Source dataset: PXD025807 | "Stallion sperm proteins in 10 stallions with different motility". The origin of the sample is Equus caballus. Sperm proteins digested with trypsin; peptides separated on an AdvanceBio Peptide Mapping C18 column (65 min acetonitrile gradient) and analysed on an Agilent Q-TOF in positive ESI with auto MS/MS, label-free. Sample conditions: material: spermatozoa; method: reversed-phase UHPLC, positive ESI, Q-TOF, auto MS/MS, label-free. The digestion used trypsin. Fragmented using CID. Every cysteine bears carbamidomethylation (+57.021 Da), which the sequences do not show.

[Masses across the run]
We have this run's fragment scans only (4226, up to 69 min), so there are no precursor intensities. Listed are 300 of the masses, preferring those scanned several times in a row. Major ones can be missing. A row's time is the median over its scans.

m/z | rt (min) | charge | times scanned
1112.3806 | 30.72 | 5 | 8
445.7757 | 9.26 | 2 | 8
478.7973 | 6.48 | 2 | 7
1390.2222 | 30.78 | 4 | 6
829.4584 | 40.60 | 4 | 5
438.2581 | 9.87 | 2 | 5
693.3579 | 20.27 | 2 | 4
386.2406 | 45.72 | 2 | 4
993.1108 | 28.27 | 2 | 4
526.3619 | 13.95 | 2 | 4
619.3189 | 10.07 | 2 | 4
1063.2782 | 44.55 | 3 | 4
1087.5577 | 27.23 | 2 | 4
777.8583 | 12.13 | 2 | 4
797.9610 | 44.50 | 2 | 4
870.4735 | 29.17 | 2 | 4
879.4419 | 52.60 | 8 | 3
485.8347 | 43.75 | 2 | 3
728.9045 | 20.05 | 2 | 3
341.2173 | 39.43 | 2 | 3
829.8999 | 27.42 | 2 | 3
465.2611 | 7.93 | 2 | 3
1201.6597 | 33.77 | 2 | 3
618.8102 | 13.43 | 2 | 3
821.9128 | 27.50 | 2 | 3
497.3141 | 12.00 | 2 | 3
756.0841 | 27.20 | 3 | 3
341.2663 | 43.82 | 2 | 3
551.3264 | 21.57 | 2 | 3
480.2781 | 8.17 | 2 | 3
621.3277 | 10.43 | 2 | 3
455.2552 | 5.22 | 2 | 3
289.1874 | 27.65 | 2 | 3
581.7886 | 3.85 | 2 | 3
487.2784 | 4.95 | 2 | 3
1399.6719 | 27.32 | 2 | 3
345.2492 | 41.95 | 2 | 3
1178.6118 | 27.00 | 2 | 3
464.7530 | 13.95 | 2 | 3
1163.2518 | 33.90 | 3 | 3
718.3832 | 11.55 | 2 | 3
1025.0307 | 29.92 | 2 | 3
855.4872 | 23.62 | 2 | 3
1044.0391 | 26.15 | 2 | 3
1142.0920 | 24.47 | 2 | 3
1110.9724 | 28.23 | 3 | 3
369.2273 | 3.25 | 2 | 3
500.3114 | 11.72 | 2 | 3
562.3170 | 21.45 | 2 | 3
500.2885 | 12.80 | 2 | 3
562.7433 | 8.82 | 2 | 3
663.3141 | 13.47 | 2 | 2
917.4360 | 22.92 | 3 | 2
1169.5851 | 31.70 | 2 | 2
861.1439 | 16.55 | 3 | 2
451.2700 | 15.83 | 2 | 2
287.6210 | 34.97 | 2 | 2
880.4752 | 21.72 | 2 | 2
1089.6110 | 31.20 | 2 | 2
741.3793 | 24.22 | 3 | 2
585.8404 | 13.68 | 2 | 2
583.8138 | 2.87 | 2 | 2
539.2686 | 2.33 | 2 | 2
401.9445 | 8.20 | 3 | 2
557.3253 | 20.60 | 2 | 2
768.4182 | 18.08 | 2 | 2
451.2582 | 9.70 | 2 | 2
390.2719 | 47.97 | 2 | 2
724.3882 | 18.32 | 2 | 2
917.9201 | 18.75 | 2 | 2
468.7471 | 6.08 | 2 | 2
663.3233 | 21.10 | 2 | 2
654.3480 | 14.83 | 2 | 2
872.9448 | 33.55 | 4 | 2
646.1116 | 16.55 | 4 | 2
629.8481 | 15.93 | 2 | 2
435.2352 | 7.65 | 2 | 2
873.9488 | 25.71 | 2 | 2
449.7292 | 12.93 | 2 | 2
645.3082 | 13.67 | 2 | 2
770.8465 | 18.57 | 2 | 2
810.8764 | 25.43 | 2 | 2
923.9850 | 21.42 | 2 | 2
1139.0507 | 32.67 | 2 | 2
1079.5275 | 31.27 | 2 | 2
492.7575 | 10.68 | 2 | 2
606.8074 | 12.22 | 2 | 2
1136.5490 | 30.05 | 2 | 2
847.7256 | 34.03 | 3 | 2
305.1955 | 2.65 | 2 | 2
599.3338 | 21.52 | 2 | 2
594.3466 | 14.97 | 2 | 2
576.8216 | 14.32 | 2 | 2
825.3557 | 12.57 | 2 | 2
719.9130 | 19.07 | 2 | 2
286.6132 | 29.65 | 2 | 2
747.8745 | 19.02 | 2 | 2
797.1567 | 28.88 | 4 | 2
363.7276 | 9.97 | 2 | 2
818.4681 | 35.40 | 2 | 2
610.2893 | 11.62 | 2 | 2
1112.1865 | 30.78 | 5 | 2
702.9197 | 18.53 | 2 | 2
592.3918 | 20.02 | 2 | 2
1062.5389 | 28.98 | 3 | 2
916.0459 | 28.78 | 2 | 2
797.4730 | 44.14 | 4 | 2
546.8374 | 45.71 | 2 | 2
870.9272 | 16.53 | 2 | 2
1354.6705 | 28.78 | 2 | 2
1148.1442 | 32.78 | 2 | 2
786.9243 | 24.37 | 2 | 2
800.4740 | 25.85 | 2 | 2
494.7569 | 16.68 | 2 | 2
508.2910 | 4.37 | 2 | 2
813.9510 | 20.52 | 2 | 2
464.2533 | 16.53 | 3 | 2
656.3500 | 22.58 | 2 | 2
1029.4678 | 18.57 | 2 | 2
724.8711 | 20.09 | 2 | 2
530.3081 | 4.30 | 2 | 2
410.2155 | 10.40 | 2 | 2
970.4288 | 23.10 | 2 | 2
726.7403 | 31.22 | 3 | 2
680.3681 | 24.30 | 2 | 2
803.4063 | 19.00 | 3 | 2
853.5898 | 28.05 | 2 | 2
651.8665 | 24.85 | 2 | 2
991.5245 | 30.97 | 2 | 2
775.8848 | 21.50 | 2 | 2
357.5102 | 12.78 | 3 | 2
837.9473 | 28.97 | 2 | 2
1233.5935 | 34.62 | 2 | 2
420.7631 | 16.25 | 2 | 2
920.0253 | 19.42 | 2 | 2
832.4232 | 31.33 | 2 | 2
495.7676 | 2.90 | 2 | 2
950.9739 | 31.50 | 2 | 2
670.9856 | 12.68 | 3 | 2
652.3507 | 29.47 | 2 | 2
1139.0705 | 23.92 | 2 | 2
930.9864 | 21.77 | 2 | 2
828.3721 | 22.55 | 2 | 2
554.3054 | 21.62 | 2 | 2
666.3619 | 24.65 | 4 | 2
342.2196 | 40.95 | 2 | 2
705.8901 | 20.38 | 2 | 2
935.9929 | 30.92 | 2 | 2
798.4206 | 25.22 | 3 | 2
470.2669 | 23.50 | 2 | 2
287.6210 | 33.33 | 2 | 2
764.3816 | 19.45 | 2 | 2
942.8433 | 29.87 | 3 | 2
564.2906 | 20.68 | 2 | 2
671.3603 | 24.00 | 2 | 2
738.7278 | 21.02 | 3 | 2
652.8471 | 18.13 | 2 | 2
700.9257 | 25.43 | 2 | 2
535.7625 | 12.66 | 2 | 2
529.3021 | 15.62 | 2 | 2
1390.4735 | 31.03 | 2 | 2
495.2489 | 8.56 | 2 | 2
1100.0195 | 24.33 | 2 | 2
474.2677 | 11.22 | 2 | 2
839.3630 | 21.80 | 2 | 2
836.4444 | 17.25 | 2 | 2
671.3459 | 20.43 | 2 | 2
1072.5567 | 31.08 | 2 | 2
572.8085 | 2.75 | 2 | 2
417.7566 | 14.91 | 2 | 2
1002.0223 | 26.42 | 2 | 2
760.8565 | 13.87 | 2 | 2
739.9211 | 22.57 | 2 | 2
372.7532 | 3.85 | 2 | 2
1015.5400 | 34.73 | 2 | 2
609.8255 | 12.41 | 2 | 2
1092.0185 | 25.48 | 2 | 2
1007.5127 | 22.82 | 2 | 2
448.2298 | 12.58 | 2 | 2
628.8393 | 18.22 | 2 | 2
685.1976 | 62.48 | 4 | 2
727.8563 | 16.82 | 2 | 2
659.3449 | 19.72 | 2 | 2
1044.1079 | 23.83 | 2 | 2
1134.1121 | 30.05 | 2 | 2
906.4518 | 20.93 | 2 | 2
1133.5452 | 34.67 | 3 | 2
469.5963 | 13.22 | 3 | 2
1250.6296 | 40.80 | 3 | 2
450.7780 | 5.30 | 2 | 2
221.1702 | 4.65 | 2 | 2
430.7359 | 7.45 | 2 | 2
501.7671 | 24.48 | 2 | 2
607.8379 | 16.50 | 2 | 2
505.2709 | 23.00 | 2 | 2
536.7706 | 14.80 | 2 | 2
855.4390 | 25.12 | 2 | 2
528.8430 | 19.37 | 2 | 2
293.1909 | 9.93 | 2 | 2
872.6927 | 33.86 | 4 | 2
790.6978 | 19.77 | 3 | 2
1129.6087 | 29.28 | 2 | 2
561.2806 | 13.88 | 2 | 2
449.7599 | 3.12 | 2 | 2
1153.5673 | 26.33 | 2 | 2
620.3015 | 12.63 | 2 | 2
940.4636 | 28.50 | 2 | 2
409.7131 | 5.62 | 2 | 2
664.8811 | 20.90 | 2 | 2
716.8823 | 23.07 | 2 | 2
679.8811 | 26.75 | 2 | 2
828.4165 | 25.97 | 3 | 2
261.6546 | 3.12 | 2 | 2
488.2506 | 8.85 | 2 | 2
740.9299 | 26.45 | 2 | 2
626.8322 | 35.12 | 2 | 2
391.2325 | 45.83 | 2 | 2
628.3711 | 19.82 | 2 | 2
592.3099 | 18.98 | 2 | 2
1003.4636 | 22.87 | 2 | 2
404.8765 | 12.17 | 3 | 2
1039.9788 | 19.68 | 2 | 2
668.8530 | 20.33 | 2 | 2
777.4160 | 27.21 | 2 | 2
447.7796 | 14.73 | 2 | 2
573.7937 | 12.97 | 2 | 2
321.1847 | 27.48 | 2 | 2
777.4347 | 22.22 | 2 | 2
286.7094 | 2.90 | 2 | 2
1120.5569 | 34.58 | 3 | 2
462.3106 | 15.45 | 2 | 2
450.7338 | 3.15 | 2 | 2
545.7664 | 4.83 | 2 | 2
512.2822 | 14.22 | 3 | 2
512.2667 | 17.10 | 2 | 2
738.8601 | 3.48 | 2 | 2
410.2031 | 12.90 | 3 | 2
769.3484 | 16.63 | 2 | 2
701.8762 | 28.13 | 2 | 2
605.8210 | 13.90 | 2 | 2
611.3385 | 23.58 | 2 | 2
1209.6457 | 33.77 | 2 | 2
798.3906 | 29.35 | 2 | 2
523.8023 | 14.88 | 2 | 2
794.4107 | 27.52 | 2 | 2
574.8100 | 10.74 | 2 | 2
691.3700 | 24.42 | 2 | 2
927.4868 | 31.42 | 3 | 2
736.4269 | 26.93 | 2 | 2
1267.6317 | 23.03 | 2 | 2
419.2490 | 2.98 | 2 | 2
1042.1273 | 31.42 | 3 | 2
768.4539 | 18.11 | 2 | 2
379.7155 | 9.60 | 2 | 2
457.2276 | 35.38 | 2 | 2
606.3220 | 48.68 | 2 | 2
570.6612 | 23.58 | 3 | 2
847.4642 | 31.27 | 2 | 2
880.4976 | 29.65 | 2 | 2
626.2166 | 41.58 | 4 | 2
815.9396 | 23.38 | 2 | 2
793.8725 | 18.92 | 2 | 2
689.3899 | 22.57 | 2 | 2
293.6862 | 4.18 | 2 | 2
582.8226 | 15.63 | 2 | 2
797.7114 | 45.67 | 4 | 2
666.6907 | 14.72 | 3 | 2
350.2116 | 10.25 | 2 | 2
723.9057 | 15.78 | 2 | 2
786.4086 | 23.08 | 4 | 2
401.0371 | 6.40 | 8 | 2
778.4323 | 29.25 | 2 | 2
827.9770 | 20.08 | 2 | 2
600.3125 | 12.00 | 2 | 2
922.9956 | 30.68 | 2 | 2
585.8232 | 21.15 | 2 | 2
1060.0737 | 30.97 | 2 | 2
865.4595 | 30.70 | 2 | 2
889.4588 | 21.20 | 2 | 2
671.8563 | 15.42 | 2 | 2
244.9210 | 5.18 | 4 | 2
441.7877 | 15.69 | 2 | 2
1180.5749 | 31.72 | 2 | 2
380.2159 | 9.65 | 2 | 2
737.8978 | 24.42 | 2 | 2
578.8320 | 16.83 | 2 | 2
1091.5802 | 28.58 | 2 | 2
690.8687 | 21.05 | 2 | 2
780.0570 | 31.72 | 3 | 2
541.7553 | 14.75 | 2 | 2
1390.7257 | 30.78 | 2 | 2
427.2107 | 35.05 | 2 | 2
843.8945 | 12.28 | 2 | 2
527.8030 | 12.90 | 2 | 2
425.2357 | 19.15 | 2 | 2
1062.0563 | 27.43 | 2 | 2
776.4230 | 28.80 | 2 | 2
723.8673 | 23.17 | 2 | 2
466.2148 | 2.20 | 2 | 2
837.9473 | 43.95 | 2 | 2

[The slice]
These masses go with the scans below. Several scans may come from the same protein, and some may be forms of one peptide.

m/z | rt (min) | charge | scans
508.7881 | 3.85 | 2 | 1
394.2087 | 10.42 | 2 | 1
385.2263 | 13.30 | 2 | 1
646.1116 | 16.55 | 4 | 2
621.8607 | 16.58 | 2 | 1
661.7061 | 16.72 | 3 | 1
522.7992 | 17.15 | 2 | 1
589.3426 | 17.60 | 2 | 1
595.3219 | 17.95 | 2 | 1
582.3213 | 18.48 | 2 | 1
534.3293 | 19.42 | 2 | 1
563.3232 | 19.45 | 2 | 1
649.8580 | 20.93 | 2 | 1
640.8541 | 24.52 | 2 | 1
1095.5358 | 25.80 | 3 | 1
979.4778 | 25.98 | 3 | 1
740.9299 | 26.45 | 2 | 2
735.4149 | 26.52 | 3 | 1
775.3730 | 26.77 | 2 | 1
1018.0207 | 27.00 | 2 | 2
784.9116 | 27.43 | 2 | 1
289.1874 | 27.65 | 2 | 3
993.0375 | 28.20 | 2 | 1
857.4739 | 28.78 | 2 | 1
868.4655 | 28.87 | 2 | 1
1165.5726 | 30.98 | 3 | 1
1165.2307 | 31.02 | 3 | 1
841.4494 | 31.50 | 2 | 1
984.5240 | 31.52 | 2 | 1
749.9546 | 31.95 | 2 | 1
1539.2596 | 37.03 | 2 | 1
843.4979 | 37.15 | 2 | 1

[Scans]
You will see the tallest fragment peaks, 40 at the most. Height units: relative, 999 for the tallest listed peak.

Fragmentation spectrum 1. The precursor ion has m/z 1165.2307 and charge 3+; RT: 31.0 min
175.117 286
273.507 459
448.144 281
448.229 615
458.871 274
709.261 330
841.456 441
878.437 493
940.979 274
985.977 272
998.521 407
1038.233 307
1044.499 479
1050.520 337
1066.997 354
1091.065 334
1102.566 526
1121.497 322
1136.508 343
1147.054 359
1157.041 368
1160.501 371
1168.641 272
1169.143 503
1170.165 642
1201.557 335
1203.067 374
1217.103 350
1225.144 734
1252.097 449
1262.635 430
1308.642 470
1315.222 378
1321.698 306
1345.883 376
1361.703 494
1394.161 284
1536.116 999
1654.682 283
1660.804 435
Candidate peptides:
* SEEYAEQLHVQLADKDLYVAEALSTLESWR (very likely)
Peak identities: 175.117 [y1]; 448.229 [y3]; 709.261 [b6]; 878.437 [y7]; 940.979 [y16(2+)]; 998.521 [y17(2+)]; 1066.997 [b18(2+)]; 1252.097 [b22(2+)]; 1262.635 [y11]; 1308.642 [b23(2+)]; 1361.703 [y12]; 1394.161 [b25-NH3(2+)]

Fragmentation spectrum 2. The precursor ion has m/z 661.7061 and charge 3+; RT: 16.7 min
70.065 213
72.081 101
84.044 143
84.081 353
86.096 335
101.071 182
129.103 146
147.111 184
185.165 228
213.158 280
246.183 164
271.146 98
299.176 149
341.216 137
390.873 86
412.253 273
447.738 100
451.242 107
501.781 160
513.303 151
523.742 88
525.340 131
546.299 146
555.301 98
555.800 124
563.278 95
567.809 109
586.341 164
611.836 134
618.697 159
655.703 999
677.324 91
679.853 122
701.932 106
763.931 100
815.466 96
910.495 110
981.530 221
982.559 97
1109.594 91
Candidate peptides:
* EPKPEPKPVEEVVLPPAK (very likely)
Peak identities: 70.065 [imm. P]; 72.081 [imm. V]; 84.044 [imm. E-H2O]; 84.081 [imm. K-NH3]; 86.096 [imm. L/I]; 129.103 [y1-H2O]; 147.111 [y1]; 412.253 [y4]; 501.781 [b9(2+)]; 525.340 [y5]; 563.278 [b5-H2O]; 586.341 [y16(3+)]; 655.703 [precursor-H2O(3+)]; 701.932 [y13(2+)]; 910.495 [b17-NH3(2+)]

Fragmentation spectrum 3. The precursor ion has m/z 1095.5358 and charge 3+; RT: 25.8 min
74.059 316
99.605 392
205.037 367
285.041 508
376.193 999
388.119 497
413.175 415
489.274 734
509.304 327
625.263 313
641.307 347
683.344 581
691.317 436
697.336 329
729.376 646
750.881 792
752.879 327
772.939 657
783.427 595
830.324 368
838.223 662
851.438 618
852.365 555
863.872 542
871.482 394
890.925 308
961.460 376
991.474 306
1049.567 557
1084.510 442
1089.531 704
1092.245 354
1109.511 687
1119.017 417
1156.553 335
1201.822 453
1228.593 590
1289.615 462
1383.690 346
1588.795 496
Candidate peptides:
* LNEHFPLVVWQTGSGTQTNMNVNEVISNR (very likely)
Peak identities: 74.059 [imm. T]; 376.193 [y3]; 489.274 [y4]; 641.307 [b5]; 752.879 [b13-NH3(2+)]; 851.438 [b7]; 961.460 [y18(2+)]; 1049.567 [b9]; 1089.531 [precursor-H2O(3+)]; 1109.511 [y20-H2O(2+)]; 1289.615 [y11]

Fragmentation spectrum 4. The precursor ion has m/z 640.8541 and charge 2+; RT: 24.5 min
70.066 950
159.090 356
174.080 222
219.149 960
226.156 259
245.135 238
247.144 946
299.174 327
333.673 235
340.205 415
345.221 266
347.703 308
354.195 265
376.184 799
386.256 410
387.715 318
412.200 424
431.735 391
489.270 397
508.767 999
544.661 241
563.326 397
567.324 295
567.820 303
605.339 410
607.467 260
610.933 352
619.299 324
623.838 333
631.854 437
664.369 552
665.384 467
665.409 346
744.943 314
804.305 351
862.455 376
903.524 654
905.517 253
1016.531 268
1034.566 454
Candidate peptides:
* FVELQTAFGLR (near certain)
Peak identities: 219.149 [a2]; 247.144 [b2]; 345.221 [y3]; 376.184 [b3]; 387.715 [y7-H2O(2+)]; 489.270 [b4]; 563.326 [y5]; 567.324 [y10(2+)]; 567.820 [y10(2+) iso1]; 631.854 [precursor-H2O(2+)]; 664.369 [y6]; 905.517 [y8]; 1034.566 [y9]

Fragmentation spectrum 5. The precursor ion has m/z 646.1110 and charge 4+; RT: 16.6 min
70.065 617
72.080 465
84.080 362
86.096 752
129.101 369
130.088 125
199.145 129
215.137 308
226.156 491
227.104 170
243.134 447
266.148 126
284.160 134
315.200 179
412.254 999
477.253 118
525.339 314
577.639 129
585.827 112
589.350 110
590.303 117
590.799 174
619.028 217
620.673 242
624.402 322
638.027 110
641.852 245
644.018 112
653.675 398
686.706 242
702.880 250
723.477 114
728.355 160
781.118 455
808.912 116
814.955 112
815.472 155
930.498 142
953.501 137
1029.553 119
Candidate peptides:
* IEAEREPKPEPKPVEEVVLPPAK (very likely)
Peak identities: 70.065 [imm. P]; 72.080 [imm. V]; 84.080 [imm. K-NH3]; 86.096 [imm. L/I]; 129.101 [y1-H2O]; 130.088 [y1-NH3]; 199.145 [internal VV]; 215.137 [a2]; 226.156 [internal PK]; 227.104 [internal EP]; 243.134 [b2]; 266.148 [internal PPA]; 315.200 [y3]; 412.254 [y4]; 477.253 [b8(2+)]; 525.339 [y5]; 589.350 [y11(2+)]; 590.303 [b10(2+)]; 624.402 [y6]; 641.852 [precursor-NH3(4+)]; 702.880 [b12(2+)]; 723.477 [y7]; 728.355 [b6]; 814.955 [y15(2+)]; 953.501 [b8]

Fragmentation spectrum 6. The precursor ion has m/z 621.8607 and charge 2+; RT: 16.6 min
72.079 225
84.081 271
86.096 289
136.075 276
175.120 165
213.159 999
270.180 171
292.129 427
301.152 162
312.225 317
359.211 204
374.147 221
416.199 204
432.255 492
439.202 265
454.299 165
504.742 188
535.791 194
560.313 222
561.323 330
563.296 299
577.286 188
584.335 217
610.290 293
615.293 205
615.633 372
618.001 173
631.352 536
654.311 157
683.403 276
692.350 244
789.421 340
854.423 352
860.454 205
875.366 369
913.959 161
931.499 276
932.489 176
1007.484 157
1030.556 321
Candidate peptides:
* VLVAASAAGASGLR (near certain)
Peak identities: 72.079 [imm. V]; 86.096 [imm. L/I]; 175.120 [y1]; 213.159 [b2]; 301.152 [internal AASA]; 312.225 [b3]; 432.255 [y4]; 454.299 [b5]; 560.313 [y6]; 631.352 [y7]; 683.403 [b8]; 789.421 [y9]; 860.454 [y10]; 931.499 [y11]; 1030.556 [y12]

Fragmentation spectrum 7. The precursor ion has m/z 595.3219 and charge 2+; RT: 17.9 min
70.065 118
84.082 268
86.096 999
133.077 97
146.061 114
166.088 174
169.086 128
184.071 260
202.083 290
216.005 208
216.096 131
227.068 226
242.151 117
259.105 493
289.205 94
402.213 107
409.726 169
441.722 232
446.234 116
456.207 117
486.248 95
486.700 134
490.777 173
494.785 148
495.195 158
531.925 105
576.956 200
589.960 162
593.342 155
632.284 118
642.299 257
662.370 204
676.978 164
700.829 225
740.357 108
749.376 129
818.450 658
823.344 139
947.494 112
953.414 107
Candidate peptides:
* NSGLPQGTFIR (very likely)
Peak identities: 70.065 [imm. P]; 86.096 [imm. L/I]; 184.071 [b2-H2O]; 202.083 [b2]; 259.105 [b3]; 409.726 [y7(2+)]; 494.785 [y9(2+)]; 593.342 [y5]; 818.450 [y7]

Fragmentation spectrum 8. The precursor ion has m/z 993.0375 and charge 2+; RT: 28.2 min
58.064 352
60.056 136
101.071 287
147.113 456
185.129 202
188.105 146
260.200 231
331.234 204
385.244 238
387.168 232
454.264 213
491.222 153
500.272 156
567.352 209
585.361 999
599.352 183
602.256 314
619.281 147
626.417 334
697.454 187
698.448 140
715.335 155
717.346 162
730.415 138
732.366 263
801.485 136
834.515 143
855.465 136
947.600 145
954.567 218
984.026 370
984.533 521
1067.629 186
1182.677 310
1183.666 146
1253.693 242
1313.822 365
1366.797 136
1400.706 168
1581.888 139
Candidate peptides:
* QFQSQLADLQQLPDILK (near certain)
Peak identities: 101.071 [a1]; 147.113 [y1]; 260.200 [y2]; 387.168 [b3-NH3]; 491.222 [b4]; 567.352 [y5-H2O]; 585.361 [y5]; 602.256 [b5-NH3]; 619.281 [b5]; 698.448 [y6]; 715.335 [b6-NH3]; 732.366 [b6]; 855.465 [y15(2+)]; 954.567 [y8]; 984.026 [precursor-H2O(2+)]; 984.533 [precursor-NH3(2+)]; 1067.629 [y9]; 1182.677 [y10]; 1253.693 [y11]; 1366.797 [y12]; 1400.706 [b12]; 1581.888 [y14]
Apparently also in the isolation window: ALLSSLSGPVLLHAPVVALK [z=2] - 185.129 [b2]; 331.234 [y3]; 385.244 [b4]; 834.515 [y8]; 947.600 [y9]; 1313.822 [y13]

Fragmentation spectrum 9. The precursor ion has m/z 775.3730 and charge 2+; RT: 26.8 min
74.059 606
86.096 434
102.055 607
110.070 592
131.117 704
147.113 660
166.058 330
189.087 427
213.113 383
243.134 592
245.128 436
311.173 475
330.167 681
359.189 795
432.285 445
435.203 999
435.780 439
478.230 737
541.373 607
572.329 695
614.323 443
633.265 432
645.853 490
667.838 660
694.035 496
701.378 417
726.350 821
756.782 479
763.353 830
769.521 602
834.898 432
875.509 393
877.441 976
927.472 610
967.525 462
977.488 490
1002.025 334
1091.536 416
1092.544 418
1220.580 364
Candidate peptides:
* TDLEDVTDLIEMR (very likely)
Peak identities: 74.059 [a1]; 86.096 [imm. L/I]; 102.055 [imm. E]; 189.087 [a2]; 330.167 [b3]; 435.203 [y3]; 877.441 [y7]; 1091.536 [y9]; 1092.544 [y9 iso1]; 1220.580 [y10]

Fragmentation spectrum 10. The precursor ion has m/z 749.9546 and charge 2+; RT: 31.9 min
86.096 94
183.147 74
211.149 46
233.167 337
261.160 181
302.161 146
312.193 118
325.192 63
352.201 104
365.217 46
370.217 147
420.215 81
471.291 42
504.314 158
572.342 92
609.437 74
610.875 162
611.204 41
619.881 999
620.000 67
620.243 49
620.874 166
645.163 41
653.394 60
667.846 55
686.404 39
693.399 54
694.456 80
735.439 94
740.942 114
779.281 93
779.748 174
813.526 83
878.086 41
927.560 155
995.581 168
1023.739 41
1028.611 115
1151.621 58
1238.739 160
Candidate peptides:
* LFPLTGGPIVPFLK (very likely)
Peak identities: 86.096 [imm. L/I]; 233.167 [a2]; 261.160 [b2]; 312.193 [internal PLT]; 471.291 [b4]; 504.314 [y4]; 572.342 [b5]; 610.875 [y12-H2O(2+)]; 619.881 [y12(2+)]; 693.399 [y13(2+)]; 740.942 [precursor-H2O(2+)]; 813.526 [y7]; 927.560 [y9]; 995.581 [b10]; 1028.611 [y10]; 1238.739 [y12]

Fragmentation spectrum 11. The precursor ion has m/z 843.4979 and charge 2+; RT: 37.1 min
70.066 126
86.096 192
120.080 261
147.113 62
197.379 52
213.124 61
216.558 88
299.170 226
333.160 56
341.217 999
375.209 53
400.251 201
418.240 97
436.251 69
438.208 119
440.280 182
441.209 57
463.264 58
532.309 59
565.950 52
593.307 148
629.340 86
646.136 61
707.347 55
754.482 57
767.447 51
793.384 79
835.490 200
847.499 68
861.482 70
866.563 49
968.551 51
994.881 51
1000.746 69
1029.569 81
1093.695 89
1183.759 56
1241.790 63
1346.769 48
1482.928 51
Candidate peptides:
* FGLGAFNLILSLVPPK (very likely)
Peak identities: 70.066 [imm. P]; 86.096 [imm. L/I]; 120.080 [imm. F]; 147.113 [y1]; 299.170 [internal GLGA]; 341.217 [y3]; 375.209 [b4]; 440.280 [y4]; 593.307 [b6]; 707.347 [b7]; 866.563 [y8]; 1029.569 [b10-NH3]; 1093.695 [y10]

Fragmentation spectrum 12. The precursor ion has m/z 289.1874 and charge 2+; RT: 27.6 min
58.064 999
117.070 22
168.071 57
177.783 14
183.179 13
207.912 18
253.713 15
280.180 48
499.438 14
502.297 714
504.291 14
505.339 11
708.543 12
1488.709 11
Candidate peptides: unknown

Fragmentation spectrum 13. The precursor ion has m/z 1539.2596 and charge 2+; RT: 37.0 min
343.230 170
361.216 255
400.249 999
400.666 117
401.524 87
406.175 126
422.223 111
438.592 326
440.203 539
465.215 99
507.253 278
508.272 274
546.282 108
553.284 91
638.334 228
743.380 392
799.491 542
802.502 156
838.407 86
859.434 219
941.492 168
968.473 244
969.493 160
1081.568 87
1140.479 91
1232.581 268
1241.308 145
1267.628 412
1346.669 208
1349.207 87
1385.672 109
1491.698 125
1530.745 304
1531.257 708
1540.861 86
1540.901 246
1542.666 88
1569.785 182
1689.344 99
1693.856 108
Candidate peptides:
* IPFSTFQFLYTYIAEVDGEISASHVSR (very likely)
Peak identities: 361.216 [y3]; 546.282 [b5]; 638.334 [y6-H2O]; 743.380 [y7]; 968.473 [b8]; 1081.568 [b9]; 1385.672 [y13]; 1491.698 [b12-NH3]; 1530.745 [precursor-NH3(2+)]; 1531.257 [precursor-NH3(2+) iso1]; 1569.785 [y15]

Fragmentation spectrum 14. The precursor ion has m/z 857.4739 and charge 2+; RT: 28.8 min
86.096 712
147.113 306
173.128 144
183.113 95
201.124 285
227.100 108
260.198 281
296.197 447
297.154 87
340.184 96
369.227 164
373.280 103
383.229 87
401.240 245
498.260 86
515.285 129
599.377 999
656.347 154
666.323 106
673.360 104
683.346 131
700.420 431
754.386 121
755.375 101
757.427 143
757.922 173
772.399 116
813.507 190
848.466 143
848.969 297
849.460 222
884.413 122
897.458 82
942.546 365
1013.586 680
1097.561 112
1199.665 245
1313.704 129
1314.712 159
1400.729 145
Candidate peptides:
* VTLSNWAELTPELLK (near certain)
Peak identities: 86.096 [imm. L/I]; 147.113 [y1]; 173.128 [a2]; 183.113 [b2-H2O]; 201.124 [b2]; 260.198 [y2]; 296.197 [b3-H2O]; 340.184 [internal PEL]; 373.280 [y3]; 383.229 [b4-H2O]; 401.240 [b4]; 498.260 [b5-NH3]; 515.285 [b5]; 599.377 [y5]; 683.346 [b6-H2O]; 700.420 [y6]; 754.386 [b7-H2O]; 755.375 [b7-NH3]; 757.427 [y13(2+)]; 757.922 [y13(2+) iso1]; 772.399 [b7]; 813.507 [y7]; 848.466 [precursor-H2O(2+)]; 848.969 [precursor-NH3(2+)]; 884.413 [b8-NH3]; 942.546 [y8]; 1013.586 [y9]; 1097.561 [b10-H2O]; 1199.665 [y10]; 1313.704 [y11]; 1314.712 [y11 iso1]; 1400.729 [y12]

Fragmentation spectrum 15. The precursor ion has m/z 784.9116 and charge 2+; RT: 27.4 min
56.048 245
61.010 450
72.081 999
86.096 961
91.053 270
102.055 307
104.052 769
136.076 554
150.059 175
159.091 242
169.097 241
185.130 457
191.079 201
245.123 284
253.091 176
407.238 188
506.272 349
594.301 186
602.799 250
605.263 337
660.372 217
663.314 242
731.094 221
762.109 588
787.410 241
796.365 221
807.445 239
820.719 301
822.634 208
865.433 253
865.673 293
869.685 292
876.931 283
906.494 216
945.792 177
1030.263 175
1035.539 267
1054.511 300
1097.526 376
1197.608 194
Candidate peptides:
* IAYWEVFDGTVIR (very likely)
Peak identities: 72.081 [imm. V]; 86.096 [imm. L/I]; 102.055 [imm. E]; 136.076 [imm. Y]; 159.091 [imm. W]; 185.130 [b2]; 602.799 [y10-NH3(2+)]; 660.372 [y6]; 663.314 [b5]; 807.445 [y7]; 906.494 [y8]; 1035.539 [y9]

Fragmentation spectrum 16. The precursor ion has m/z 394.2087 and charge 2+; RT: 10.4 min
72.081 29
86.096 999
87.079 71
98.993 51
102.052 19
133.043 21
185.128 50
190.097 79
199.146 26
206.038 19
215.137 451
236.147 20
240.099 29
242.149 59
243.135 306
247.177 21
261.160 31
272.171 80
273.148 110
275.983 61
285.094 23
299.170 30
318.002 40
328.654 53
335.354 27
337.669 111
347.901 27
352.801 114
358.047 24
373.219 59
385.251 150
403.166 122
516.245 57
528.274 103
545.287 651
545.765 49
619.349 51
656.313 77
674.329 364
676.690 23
Candidate peptides:
* IQ(+0.98)AAMPR (likely)
Peak identities: 86.096 [imm. L/I]; 215.137 [a2]; 243.135 [b2]; 272.171 [y2]; 273.148 [y5(2+)]; 337.669 [y6(2+)]; 403.166 [internal Q(+0.98)AAM]; 516.245 [b5]; 545.287 [y5]; 674.329 [y6]

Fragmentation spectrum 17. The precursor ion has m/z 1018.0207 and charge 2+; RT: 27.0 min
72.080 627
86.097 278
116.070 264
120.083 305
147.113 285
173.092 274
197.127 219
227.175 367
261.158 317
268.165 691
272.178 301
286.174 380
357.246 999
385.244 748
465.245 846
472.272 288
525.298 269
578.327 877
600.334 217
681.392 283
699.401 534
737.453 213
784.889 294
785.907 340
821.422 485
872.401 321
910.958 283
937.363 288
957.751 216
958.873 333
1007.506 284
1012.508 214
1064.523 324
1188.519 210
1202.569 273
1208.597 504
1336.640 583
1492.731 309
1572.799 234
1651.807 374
Candidate peptides:
* LTAVSAGVQGSGWGWLGFNK (near certain)
Peak identities: 72.080 [imm. V]; 86.097 [imm. L/I]; 120.083 [imm. F]; 147.113 [y1]; 173.092 [internal TA]; 197.127 [b2-H2O]; 261.158 [y2]; 268.165 [b3-H2O]; 286.174 [b3]; 357.246 [a4]; 385.244 [b4]; 465.245 [y4]; 472.272 [b5]; 525.298 [b6-H2O]; 578.327 [y5]; 600.334 [b7]; 681.392 [b8-H2O]; 699.401 [b8]; 821.422 [y7]; 910.958 [y18(2+)]; 1007.506 [y8]; 1064.523 [y9]; 1208.597 [y11]; 1336.640 [y12]; 1492.731 [y14]

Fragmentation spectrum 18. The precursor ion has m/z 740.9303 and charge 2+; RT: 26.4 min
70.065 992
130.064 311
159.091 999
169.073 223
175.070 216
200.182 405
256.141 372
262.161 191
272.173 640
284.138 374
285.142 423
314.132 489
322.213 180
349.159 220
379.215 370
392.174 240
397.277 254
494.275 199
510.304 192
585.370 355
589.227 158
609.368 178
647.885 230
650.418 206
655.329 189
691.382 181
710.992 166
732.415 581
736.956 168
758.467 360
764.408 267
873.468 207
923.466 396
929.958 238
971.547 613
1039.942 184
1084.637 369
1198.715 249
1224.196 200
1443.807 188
Candidate peptides:
* WPLIVDAQLQGIK (very likely)
Peak identities: 70.065 [imm. P]; 159.091 [imm. W]; 256.141 [a2]; 284.138 [b2]; 379.215 [b3-H2O]; 510.304 [b4]; 609.368 [b5]; 647.885 [y12(2+)]; 732.415 [precursor-NH3(2+)]; 971.547 [y9]; 1084.637 [y10]

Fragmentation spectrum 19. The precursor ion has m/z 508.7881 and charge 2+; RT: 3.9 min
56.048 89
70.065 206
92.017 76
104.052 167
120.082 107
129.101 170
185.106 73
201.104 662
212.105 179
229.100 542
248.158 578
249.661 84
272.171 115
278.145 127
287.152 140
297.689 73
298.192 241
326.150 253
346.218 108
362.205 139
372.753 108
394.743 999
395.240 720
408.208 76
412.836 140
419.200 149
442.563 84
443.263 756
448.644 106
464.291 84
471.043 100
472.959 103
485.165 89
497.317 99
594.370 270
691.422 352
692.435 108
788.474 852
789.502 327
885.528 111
Candidate peptides:
* MPPPPPKPR (near certain)
Peak identities: 70.065 [imm. P]; 104.052 [imm. M]; 201.104 [a2]; 229.100 [b2]; 272.171 [y2]; 297.689 [y5(2+)]; 326.150 [b3]; 346.218 [y6(2+)]; 394.743 [y7(2+)]; 443.263 [y8(2+)]; 497.317 [y4]; 594.370 [y5]; 691.422 [y6]; 788.474 [y7]; 885.528 [y8]

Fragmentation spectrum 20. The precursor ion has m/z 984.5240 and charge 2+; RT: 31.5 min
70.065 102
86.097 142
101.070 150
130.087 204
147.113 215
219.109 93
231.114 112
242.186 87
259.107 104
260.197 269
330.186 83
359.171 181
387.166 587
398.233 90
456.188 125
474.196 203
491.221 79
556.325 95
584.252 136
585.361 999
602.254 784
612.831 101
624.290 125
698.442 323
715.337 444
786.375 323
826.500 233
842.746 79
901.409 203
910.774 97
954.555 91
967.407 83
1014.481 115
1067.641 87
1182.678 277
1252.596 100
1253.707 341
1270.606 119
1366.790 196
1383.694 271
Compared with scan 8, this peptide measures about 17.03 Da lighter. Shared peaks include that scan's y2, y5, y6, y8, y9, y10, y11 and y12. Shifted by that mass: that scan's b4 to 474.196, b5 to 602.254, b6 to 715.337, b12 to 1383.694.
Candidate peptides:
* (-17.03)-QFQSQLADLQQLPDILK (near certain)
Peak identities: 70.065 [imm. P]; 86.097 [imm. L/I]; 101.070 [imm. Q]; 130.087 [y1-NH3]; 147.113 [y1]; 231.114 [a2]; 242.186 [y2-H2O]; 259.107 [b2]; 260.197 [y2]; 359.171 [a3]; 387.166 [b3]; 456.188 [b4-H2O]; 474.196 [b4]; 491.221 [internal FQSQ]; 584.252 [b5-H2O]; 585.361 [y5]; 602.254 [b5]; 698.442 [y6]; 715.337 [b6]; 786.375 [b7]; 826.500 [y7]; 901.409 [b8]; 954.555 [y8]; 1014.481 [b9]; 1067.641 [y9]; 1182.678 [y10]; 1252.596 [b11-H2O]; 1253.707 [y11]; 1270.606 [b11]; 1366.790 [y12]; 1383.694 [b12]

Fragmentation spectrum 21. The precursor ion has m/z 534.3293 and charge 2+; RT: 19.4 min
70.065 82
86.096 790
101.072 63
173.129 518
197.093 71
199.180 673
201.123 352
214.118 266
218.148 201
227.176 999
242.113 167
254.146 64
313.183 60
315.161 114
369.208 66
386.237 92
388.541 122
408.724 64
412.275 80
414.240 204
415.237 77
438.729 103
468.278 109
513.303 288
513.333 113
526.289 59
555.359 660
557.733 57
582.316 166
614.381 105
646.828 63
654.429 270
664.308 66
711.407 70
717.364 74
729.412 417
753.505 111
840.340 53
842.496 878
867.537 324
Candidate peptides:
* TVNVVPVIAR (very likely)
Peak identities: 70.065 [imm. P]; 86.096 [imm. L/I]; 173.129 [a2]; 201.123 [b2]; 214.118 [internal VN]; 315.161 [b3]; 386.237 [a4]; 414.240 [b4]; 513.303 [b5]; 555.359 [y5]; 654.429 [y6]; 753.505 [y7]; 867.537 [y8]

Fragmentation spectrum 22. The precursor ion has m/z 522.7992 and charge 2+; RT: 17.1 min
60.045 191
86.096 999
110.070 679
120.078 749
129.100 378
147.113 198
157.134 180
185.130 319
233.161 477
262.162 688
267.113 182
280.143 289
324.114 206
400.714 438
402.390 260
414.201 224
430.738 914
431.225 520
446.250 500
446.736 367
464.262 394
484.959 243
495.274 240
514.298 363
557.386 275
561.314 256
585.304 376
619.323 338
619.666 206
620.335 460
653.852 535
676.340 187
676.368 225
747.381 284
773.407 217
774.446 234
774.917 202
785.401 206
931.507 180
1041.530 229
Candidate peptides:
* LAIQETELK (near certain)
Peak identities: 86.096 [imm. L/I]; 129.100 [y1-H2O]; 147.113 [y1]; 157.134 [a2]; 185.130 [b2]; 430.738 [y7(2+)]; 619.323 [y5]; 747.381 [y6]; 785.401 [b7]; 931.507 [y8]

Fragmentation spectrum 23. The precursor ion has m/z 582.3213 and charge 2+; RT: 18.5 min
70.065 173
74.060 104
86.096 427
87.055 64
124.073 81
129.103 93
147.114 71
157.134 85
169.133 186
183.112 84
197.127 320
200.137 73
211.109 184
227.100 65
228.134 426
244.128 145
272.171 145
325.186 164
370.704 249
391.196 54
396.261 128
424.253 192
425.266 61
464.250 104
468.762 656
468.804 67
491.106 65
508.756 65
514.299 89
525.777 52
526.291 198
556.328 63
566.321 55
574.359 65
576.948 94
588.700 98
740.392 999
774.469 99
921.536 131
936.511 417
Candidate peptides:
* INPVPELEPR (near certain)
Peak identities: 70.065 [imm. P]; 86.096 [imm. L/I]; 87.055 [imm. N]; 169.133 [internal PV-CO]; 197.127 [internal PV]; 200.137 [a2]; 211.109 [b2-NH3]; 228.134 [b2]; 272.171 [y2]; 325.186 [b3]; 370.704 [y6(2+)]; 396.261 [a4]; 424.253 [b4]; 468.762 [y8(2+)]; 514.299 [y4]; 525.777 [y9(2+)]; 740.392 [y6]; 936.511 [y8]

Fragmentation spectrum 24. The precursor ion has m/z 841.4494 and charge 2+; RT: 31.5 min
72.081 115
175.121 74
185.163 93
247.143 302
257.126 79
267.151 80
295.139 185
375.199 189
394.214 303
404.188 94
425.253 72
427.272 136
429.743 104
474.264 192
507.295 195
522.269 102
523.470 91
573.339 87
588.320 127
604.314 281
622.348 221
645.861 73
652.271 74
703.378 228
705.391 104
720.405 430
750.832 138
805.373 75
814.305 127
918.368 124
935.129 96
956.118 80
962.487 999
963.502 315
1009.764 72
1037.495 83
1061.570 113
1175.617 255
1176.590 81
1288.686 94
Candidate peptides:
* VFFLNVPFDSVLER (very likely)
Peak identities: 72.081 [imm. V]; 175.121 [y1]; 247.143 [b2]; 375.199 [internal FLN]; 394.214 [b3]; 507.295 [b4]; 522.269 [y9-H2O(2+)]; 604.314 [b5-NH3]; 703.378 [b6-NH3]; 720.405 [b6]; 962.487 [y8]; 1061.570 [y9]; 1175.617 [y10]; 1288.686 [y11]

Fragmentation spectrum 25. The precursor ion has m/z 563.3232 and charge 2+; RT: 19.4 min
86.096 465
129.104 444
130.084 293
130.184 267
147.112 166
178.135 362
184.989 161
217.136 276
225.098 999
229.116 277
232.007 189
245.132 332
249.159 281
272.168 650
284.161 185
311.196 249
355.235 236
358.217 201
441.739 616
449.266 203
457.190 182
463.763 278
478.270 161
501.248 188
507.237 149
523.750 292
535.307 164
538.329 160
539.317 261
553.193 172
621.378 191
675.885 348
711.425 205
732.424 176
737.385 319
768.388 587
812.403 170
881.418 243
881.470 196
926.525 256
Candidate peptides:
* LDYIHIVPR (very likely)
Peak identities: 86.096 [imm. L/I]; 229.116 [b2]; 272.168 [y2]; 311.196 [y5(2+)]; 449.266 [y7(2+)]; 621.378 [y5]; 737.385 [b6-H2O]

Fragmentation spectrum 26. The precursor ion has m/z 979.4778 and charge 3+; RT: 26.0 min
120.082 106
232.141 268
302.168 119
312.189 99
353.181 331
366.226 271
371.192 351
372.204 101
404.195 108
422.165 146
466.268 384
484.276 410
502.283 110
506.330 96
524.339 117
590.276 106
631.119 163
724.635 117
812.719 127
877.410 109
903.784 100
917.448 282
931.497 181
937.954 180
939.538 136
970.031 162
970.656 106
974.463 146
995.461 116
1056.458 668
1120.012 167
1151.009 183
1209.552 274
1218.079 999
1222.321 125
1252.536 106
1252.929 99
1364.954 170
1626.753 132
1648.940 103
Candidate peptides:
* TSISLPLLPNNCPLDESHAICSIGDGR (very likely)
Peak identities: 232.141 [y2]; 302.168 [b3]; 371.192 [b4-H2O]; 404.195 [y4]; 484.276 [b5-H2O]; 502.283 [b5]; 877.410 [y8]; 1056.458 [y19(2+)]; 1209.552 [y22-NH3(2+)]; 1218.079 [y22(2+)]; 1626.753 [y15]

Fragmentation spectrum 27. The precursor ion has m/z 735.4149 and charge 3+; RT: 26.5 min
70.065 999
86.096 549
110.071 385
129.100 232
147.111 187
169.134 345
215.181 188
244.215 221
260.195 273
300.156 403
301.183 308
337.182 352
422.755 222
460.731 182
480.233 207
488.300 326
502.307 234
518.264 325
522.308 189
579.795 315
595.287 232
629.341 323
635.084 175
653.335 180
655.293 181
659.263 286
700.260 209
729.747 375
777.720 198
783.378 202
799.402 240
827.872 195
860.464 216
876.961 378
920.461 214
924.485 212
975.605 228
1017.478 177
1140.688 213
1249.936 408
Candidate peptides:
* SPLRPPTILPVLHSTLFCR (toss-up)
Peak identities: 70.065 [imm. P]; 86.096 [imm. L/I]; 110.071 [imm. H]; 422.755 [b8-H2O(2+)]; 460.731 [y7(2+)]; 488.300 [b9(2+)]; 729.747 [precursor-NH3(3+)]; 783.378 [y6]; 975.605 [b9]

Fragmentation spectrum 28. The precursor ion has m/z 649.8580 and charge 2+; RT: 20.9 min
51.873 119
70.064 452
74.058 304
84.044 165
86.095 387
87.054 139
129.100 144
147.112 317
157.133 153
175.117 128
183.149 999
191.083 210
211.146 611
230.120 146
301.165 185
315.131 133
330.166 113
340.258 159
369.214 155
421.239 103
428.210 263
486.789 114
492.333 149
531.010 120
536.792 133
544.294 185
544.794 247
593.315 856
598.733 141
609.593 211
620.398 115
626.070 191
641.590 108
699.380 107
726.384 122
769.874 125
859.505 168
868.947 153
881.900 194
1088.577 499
Candidate peptides:
* LPPLANLSMSQK (very likely)
Peak identities: 70.064 [imm. P]; 84.044 [imm. Q-NH3]; 86.095 [imm. L/I]; 87.054 [imm. N]; 147.112 [y1]; 183.149 [a2]; 211.146 [b2]; 544.794 [y10(2+)]; 593.315 [y11(2+)]; 1088.577 [y10]

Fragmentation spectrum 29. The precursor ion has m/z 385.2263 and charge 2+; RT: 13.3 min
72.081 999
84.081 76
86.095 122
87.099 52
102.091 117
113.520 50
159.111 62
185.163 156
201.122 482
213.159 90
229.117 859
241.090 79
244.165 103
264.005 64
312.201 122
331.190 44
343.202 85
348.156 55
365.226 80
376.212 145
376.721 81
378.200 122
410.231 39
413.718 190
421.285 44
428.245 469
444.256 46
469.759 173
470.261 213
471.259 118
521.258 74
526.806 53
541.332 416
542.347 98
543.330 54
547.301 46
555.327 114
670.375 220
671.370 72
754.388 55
Candidate peptides:
* VELPSPK (very likely)
Peak identities: 72.081 [imm. V]; 84.081 [imm. K-NH3]; 86.095 [imm. L/I]; 201.122 [a2]; 229.117 [b2]; 244.165 [y2]; 428.245 [y4]; 541.332 [y5]; 670.375 [y6]

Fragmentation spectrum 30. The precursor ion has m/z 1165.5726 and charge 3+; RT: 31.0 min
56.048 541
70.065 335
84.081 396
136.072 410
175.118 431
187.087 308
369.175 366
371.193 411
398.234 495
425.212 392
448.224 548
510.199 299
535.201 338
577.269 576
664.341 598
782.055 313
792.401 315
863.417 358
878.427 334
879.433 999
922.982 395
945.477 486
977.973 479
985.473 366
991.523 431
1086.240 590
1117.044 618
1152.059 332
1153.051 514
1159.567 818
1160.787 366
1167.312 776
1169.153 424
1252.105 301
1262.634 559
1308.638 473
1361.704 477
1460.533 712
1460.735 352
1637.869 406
Candidate peptides:
* SEEYAEQLHVQLADKDLYVAEALSTLESWR isolated at M+1 (very likely)
Peak identities: 84.081 [imm. K-NH3]; 175.118 [y1]; 371.193 [internal EQL]; 448.224 [y3]; 577.269 [y4]; 878.427 [y7]; 879.433 [y7 iso1]; 985.473 [b17(2+)]; 991.523 [y8]; 1152.059 [b20(2+)]; 1159.567 [precursor-NH3(3+)]; 1252.105 [b22(2+)]; 1262.634 [y11]; 1308.638 [b23(2+)]; 1361.704 [y12]; 1637.869 [y14]

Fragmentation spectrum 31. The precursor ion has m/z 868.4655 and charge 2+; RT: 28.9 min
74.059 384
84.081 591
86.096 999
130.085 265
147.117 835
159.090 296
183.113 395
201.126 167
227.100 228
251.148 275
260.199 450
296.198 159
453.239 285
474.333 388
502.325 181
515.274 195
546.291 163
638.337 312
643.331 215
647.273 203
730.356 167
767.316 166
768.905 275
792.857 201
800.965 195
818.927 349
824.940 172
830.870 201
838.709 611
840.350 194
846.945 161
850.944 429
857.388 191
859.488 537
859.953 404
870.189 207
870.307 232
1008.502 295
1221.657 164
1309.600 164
Candidate peptides:
* VTLSNWAELTPELLK + a sodium ion in place of a proton (+21.982 Da) (site open) (toss-up)
Peak identities: 74.059 [imm. T]; 84.081 [imm. K-NH3]; 86.096 [imm. L/I]; 130.085 [y1-NH3]; 159.090 [imm. W]; 183.113 [b2-H2O]; 201.126 [b2]; 260.199 [y2]; 296.198 [b3-H2O]; 502.325 [y4]; 515.274 [b5]; 818.927 [y14(2+)]; 859.953 [precursor-NH3(2+)]; 1221.657 [y10]

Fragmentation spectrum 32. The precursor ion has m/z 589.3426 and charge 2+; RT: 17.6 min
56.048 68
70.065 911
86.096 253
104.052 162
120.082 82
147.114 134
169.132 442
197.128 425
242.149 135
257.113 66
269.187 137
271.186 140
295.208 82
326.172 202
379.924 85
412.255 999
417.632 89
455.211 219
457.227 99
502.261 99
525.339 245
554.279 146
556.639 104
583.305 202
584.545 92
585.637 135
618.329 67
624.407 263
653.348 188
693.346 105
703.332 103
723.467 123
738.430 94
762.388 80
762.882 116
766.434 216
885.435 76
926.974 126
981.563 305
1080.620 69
Against scan 2, the neutral mass is about 805.43 Da lighter. Recurring here: that scan's y1, y4 and y5.
Candidate peptides:
* PVEEVVLPPAK (near certain)
Peak identities: 70.065 [imm. P]; 86.096 [imm. L/I]; 147.114 [y1]; 169.132 [a2]; 197.128 [b2]; 326.172 [b3]; 412.255 [y4]; 455.211 [b4]; 457.227 [internal VEEV]; 525.339 [y5]; 554.279 [b5]; 624.407 [y6]; 653.348 [b6]; 723.467 [y7]; 766.434 [b7]; 981.563 [y9]; 1080.620 [y10]

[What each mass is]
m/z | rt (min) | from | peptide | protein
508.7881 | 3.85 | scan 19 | MPPPPPKPR | CYLC1
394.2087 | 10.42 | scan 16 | IQ(+0.98)AAMPR (uncertain) | Fumarate hydratase, mitochondrial (A0A9L0TAV2), if the peptide is right
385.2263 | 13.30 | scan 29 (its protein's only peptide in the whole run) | VELPSPK | ENKUR (rests on one peptide)
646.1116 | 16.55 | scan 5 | IEAEREPKPEPKPVEEVVLPPAK | GAPDHS
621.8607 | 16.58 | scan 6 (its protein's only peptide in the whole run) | VLVAASAAGASGLR | FAM185A (rests on one peptide)
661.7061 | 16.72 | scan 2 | EPKPEPKPVEEVVLPPAK | GAPDHS
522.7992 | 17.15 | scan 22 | LAIQETELK | DNAH17
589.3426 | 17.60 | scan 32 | PVEEVVLPPAK | GAPDHS
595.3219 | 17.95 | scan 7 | NSGLPQGTFIR | EFHC2
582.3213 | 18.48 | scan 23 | INPVPELEPR | EFHC2
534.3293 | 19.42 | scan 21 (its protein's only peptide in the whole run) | TVNVVPVIAR | SEPTIN12 (rests on one peptide)
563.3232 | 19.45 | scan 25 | LDYIHIVPR | DCDC2C
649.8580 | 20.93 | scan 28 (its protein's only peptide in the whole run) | LPPLANLSMSQK | MT-ND5 (rests on one peptide)
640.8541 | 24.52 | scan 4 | FVELQTAFGLR | ZAN
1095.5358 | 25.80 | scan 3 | LNEHFPLVVWQTGSGTQTNMNVNEVISNR | Fumarate hydratase, mitochondrial (A0A9L0TAV2)
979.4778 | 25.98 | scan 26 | TSISLPLLPNNCPLDESHAICSIGDGR | a variant or close relative of BTB domain-containing protein (F7A6Z7)
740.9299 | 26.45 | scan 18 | WPLIVDAQLQGIK | DNAH17
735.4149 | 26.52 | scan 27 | SPLRPPTILPVLHSTLFCR (uncertain) | TEKT5, if the peptide is right
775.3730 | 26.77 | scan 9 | TDLEDVTDLIEMR | DNAH17
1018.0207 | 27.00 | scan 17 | LTAVSAGVQGSGWGWLGFNK | Mn-SOD
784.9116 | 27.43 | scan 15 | IAYWEVFDGTVIR | CFAP52
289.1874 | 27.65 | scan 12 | unassigned | -
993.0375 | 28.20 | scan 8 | QFQSQLADLQQLPDILK | ODF2
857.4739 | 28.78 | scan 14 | VTLSNWAELTPELLK | ROPN1
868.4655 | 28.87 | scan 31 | VTLSNWAELTPELLK, carrying a sodium ion in place of a proton (+21.982 Da) at an undetermined site (only a guess) | ROPN1, if the peptide is right
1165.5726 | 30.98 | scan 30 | SEEYAEQLHVQLADKDLYVAEALSTLESWR isolated at M+1 | ODF2
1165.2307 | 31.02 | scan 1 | SEEYAEQLHVQLADKDLYVAEALSTLESWR | ODF2
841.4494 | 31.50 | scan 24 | VFFLNVPFDSVLER | AK8
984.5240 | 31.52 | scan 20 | (-17.03)-QFQSQLADLQQLPDILK | ODF2
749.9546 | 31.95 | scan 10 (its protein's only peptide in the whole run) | LFPLTGGPIVPFLK | CFAP95 (rests on one peptide)
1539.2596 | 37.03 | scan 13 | IPFSTFQFLYTYIAEVDGEISASHVSR | ROPN1
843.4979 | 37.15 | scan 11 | FGLGAFNLILSLVPPK | TTC39D

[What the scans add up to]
- Scans 1, 8, 20 and 30: 2 peptides of Outer dense fiber protein 2 (ODF2, A0A3Q2H439). These scans cover residues 499-528 and 671-687 of its 912 residues.
- Scans 2, 5 and 32: 3 peptides of Glyceraldehyde-3-phosphate dehydrogenase (GAPDHS, A0A3Q2LU41). These scans cover residues 34-56 of its 396 residues.
- Scans 7 and 23: 2 peptides of EF-hand domain-containing family member C2 (EFHC2, A0A3Q2IC36). These scans cover residues 156-166 and 735-744 of its 782 residues.
- Scans 9, 18 and 22: 3 peptides of Dynein axonemal heavy chain 17 (DNAH17, A0A9L0RG33). These scans cover residues 952-964, 3056-3064 and 3428-3440 of its 4452 residues.
- Scans 13 and 14: 2 peptides of Rhophilin associated tail protein 1 (ROPN1, F6VE27). These scans cover residues 59-73 and 156-182 of its 212 residues. Scan 31 may belong here too.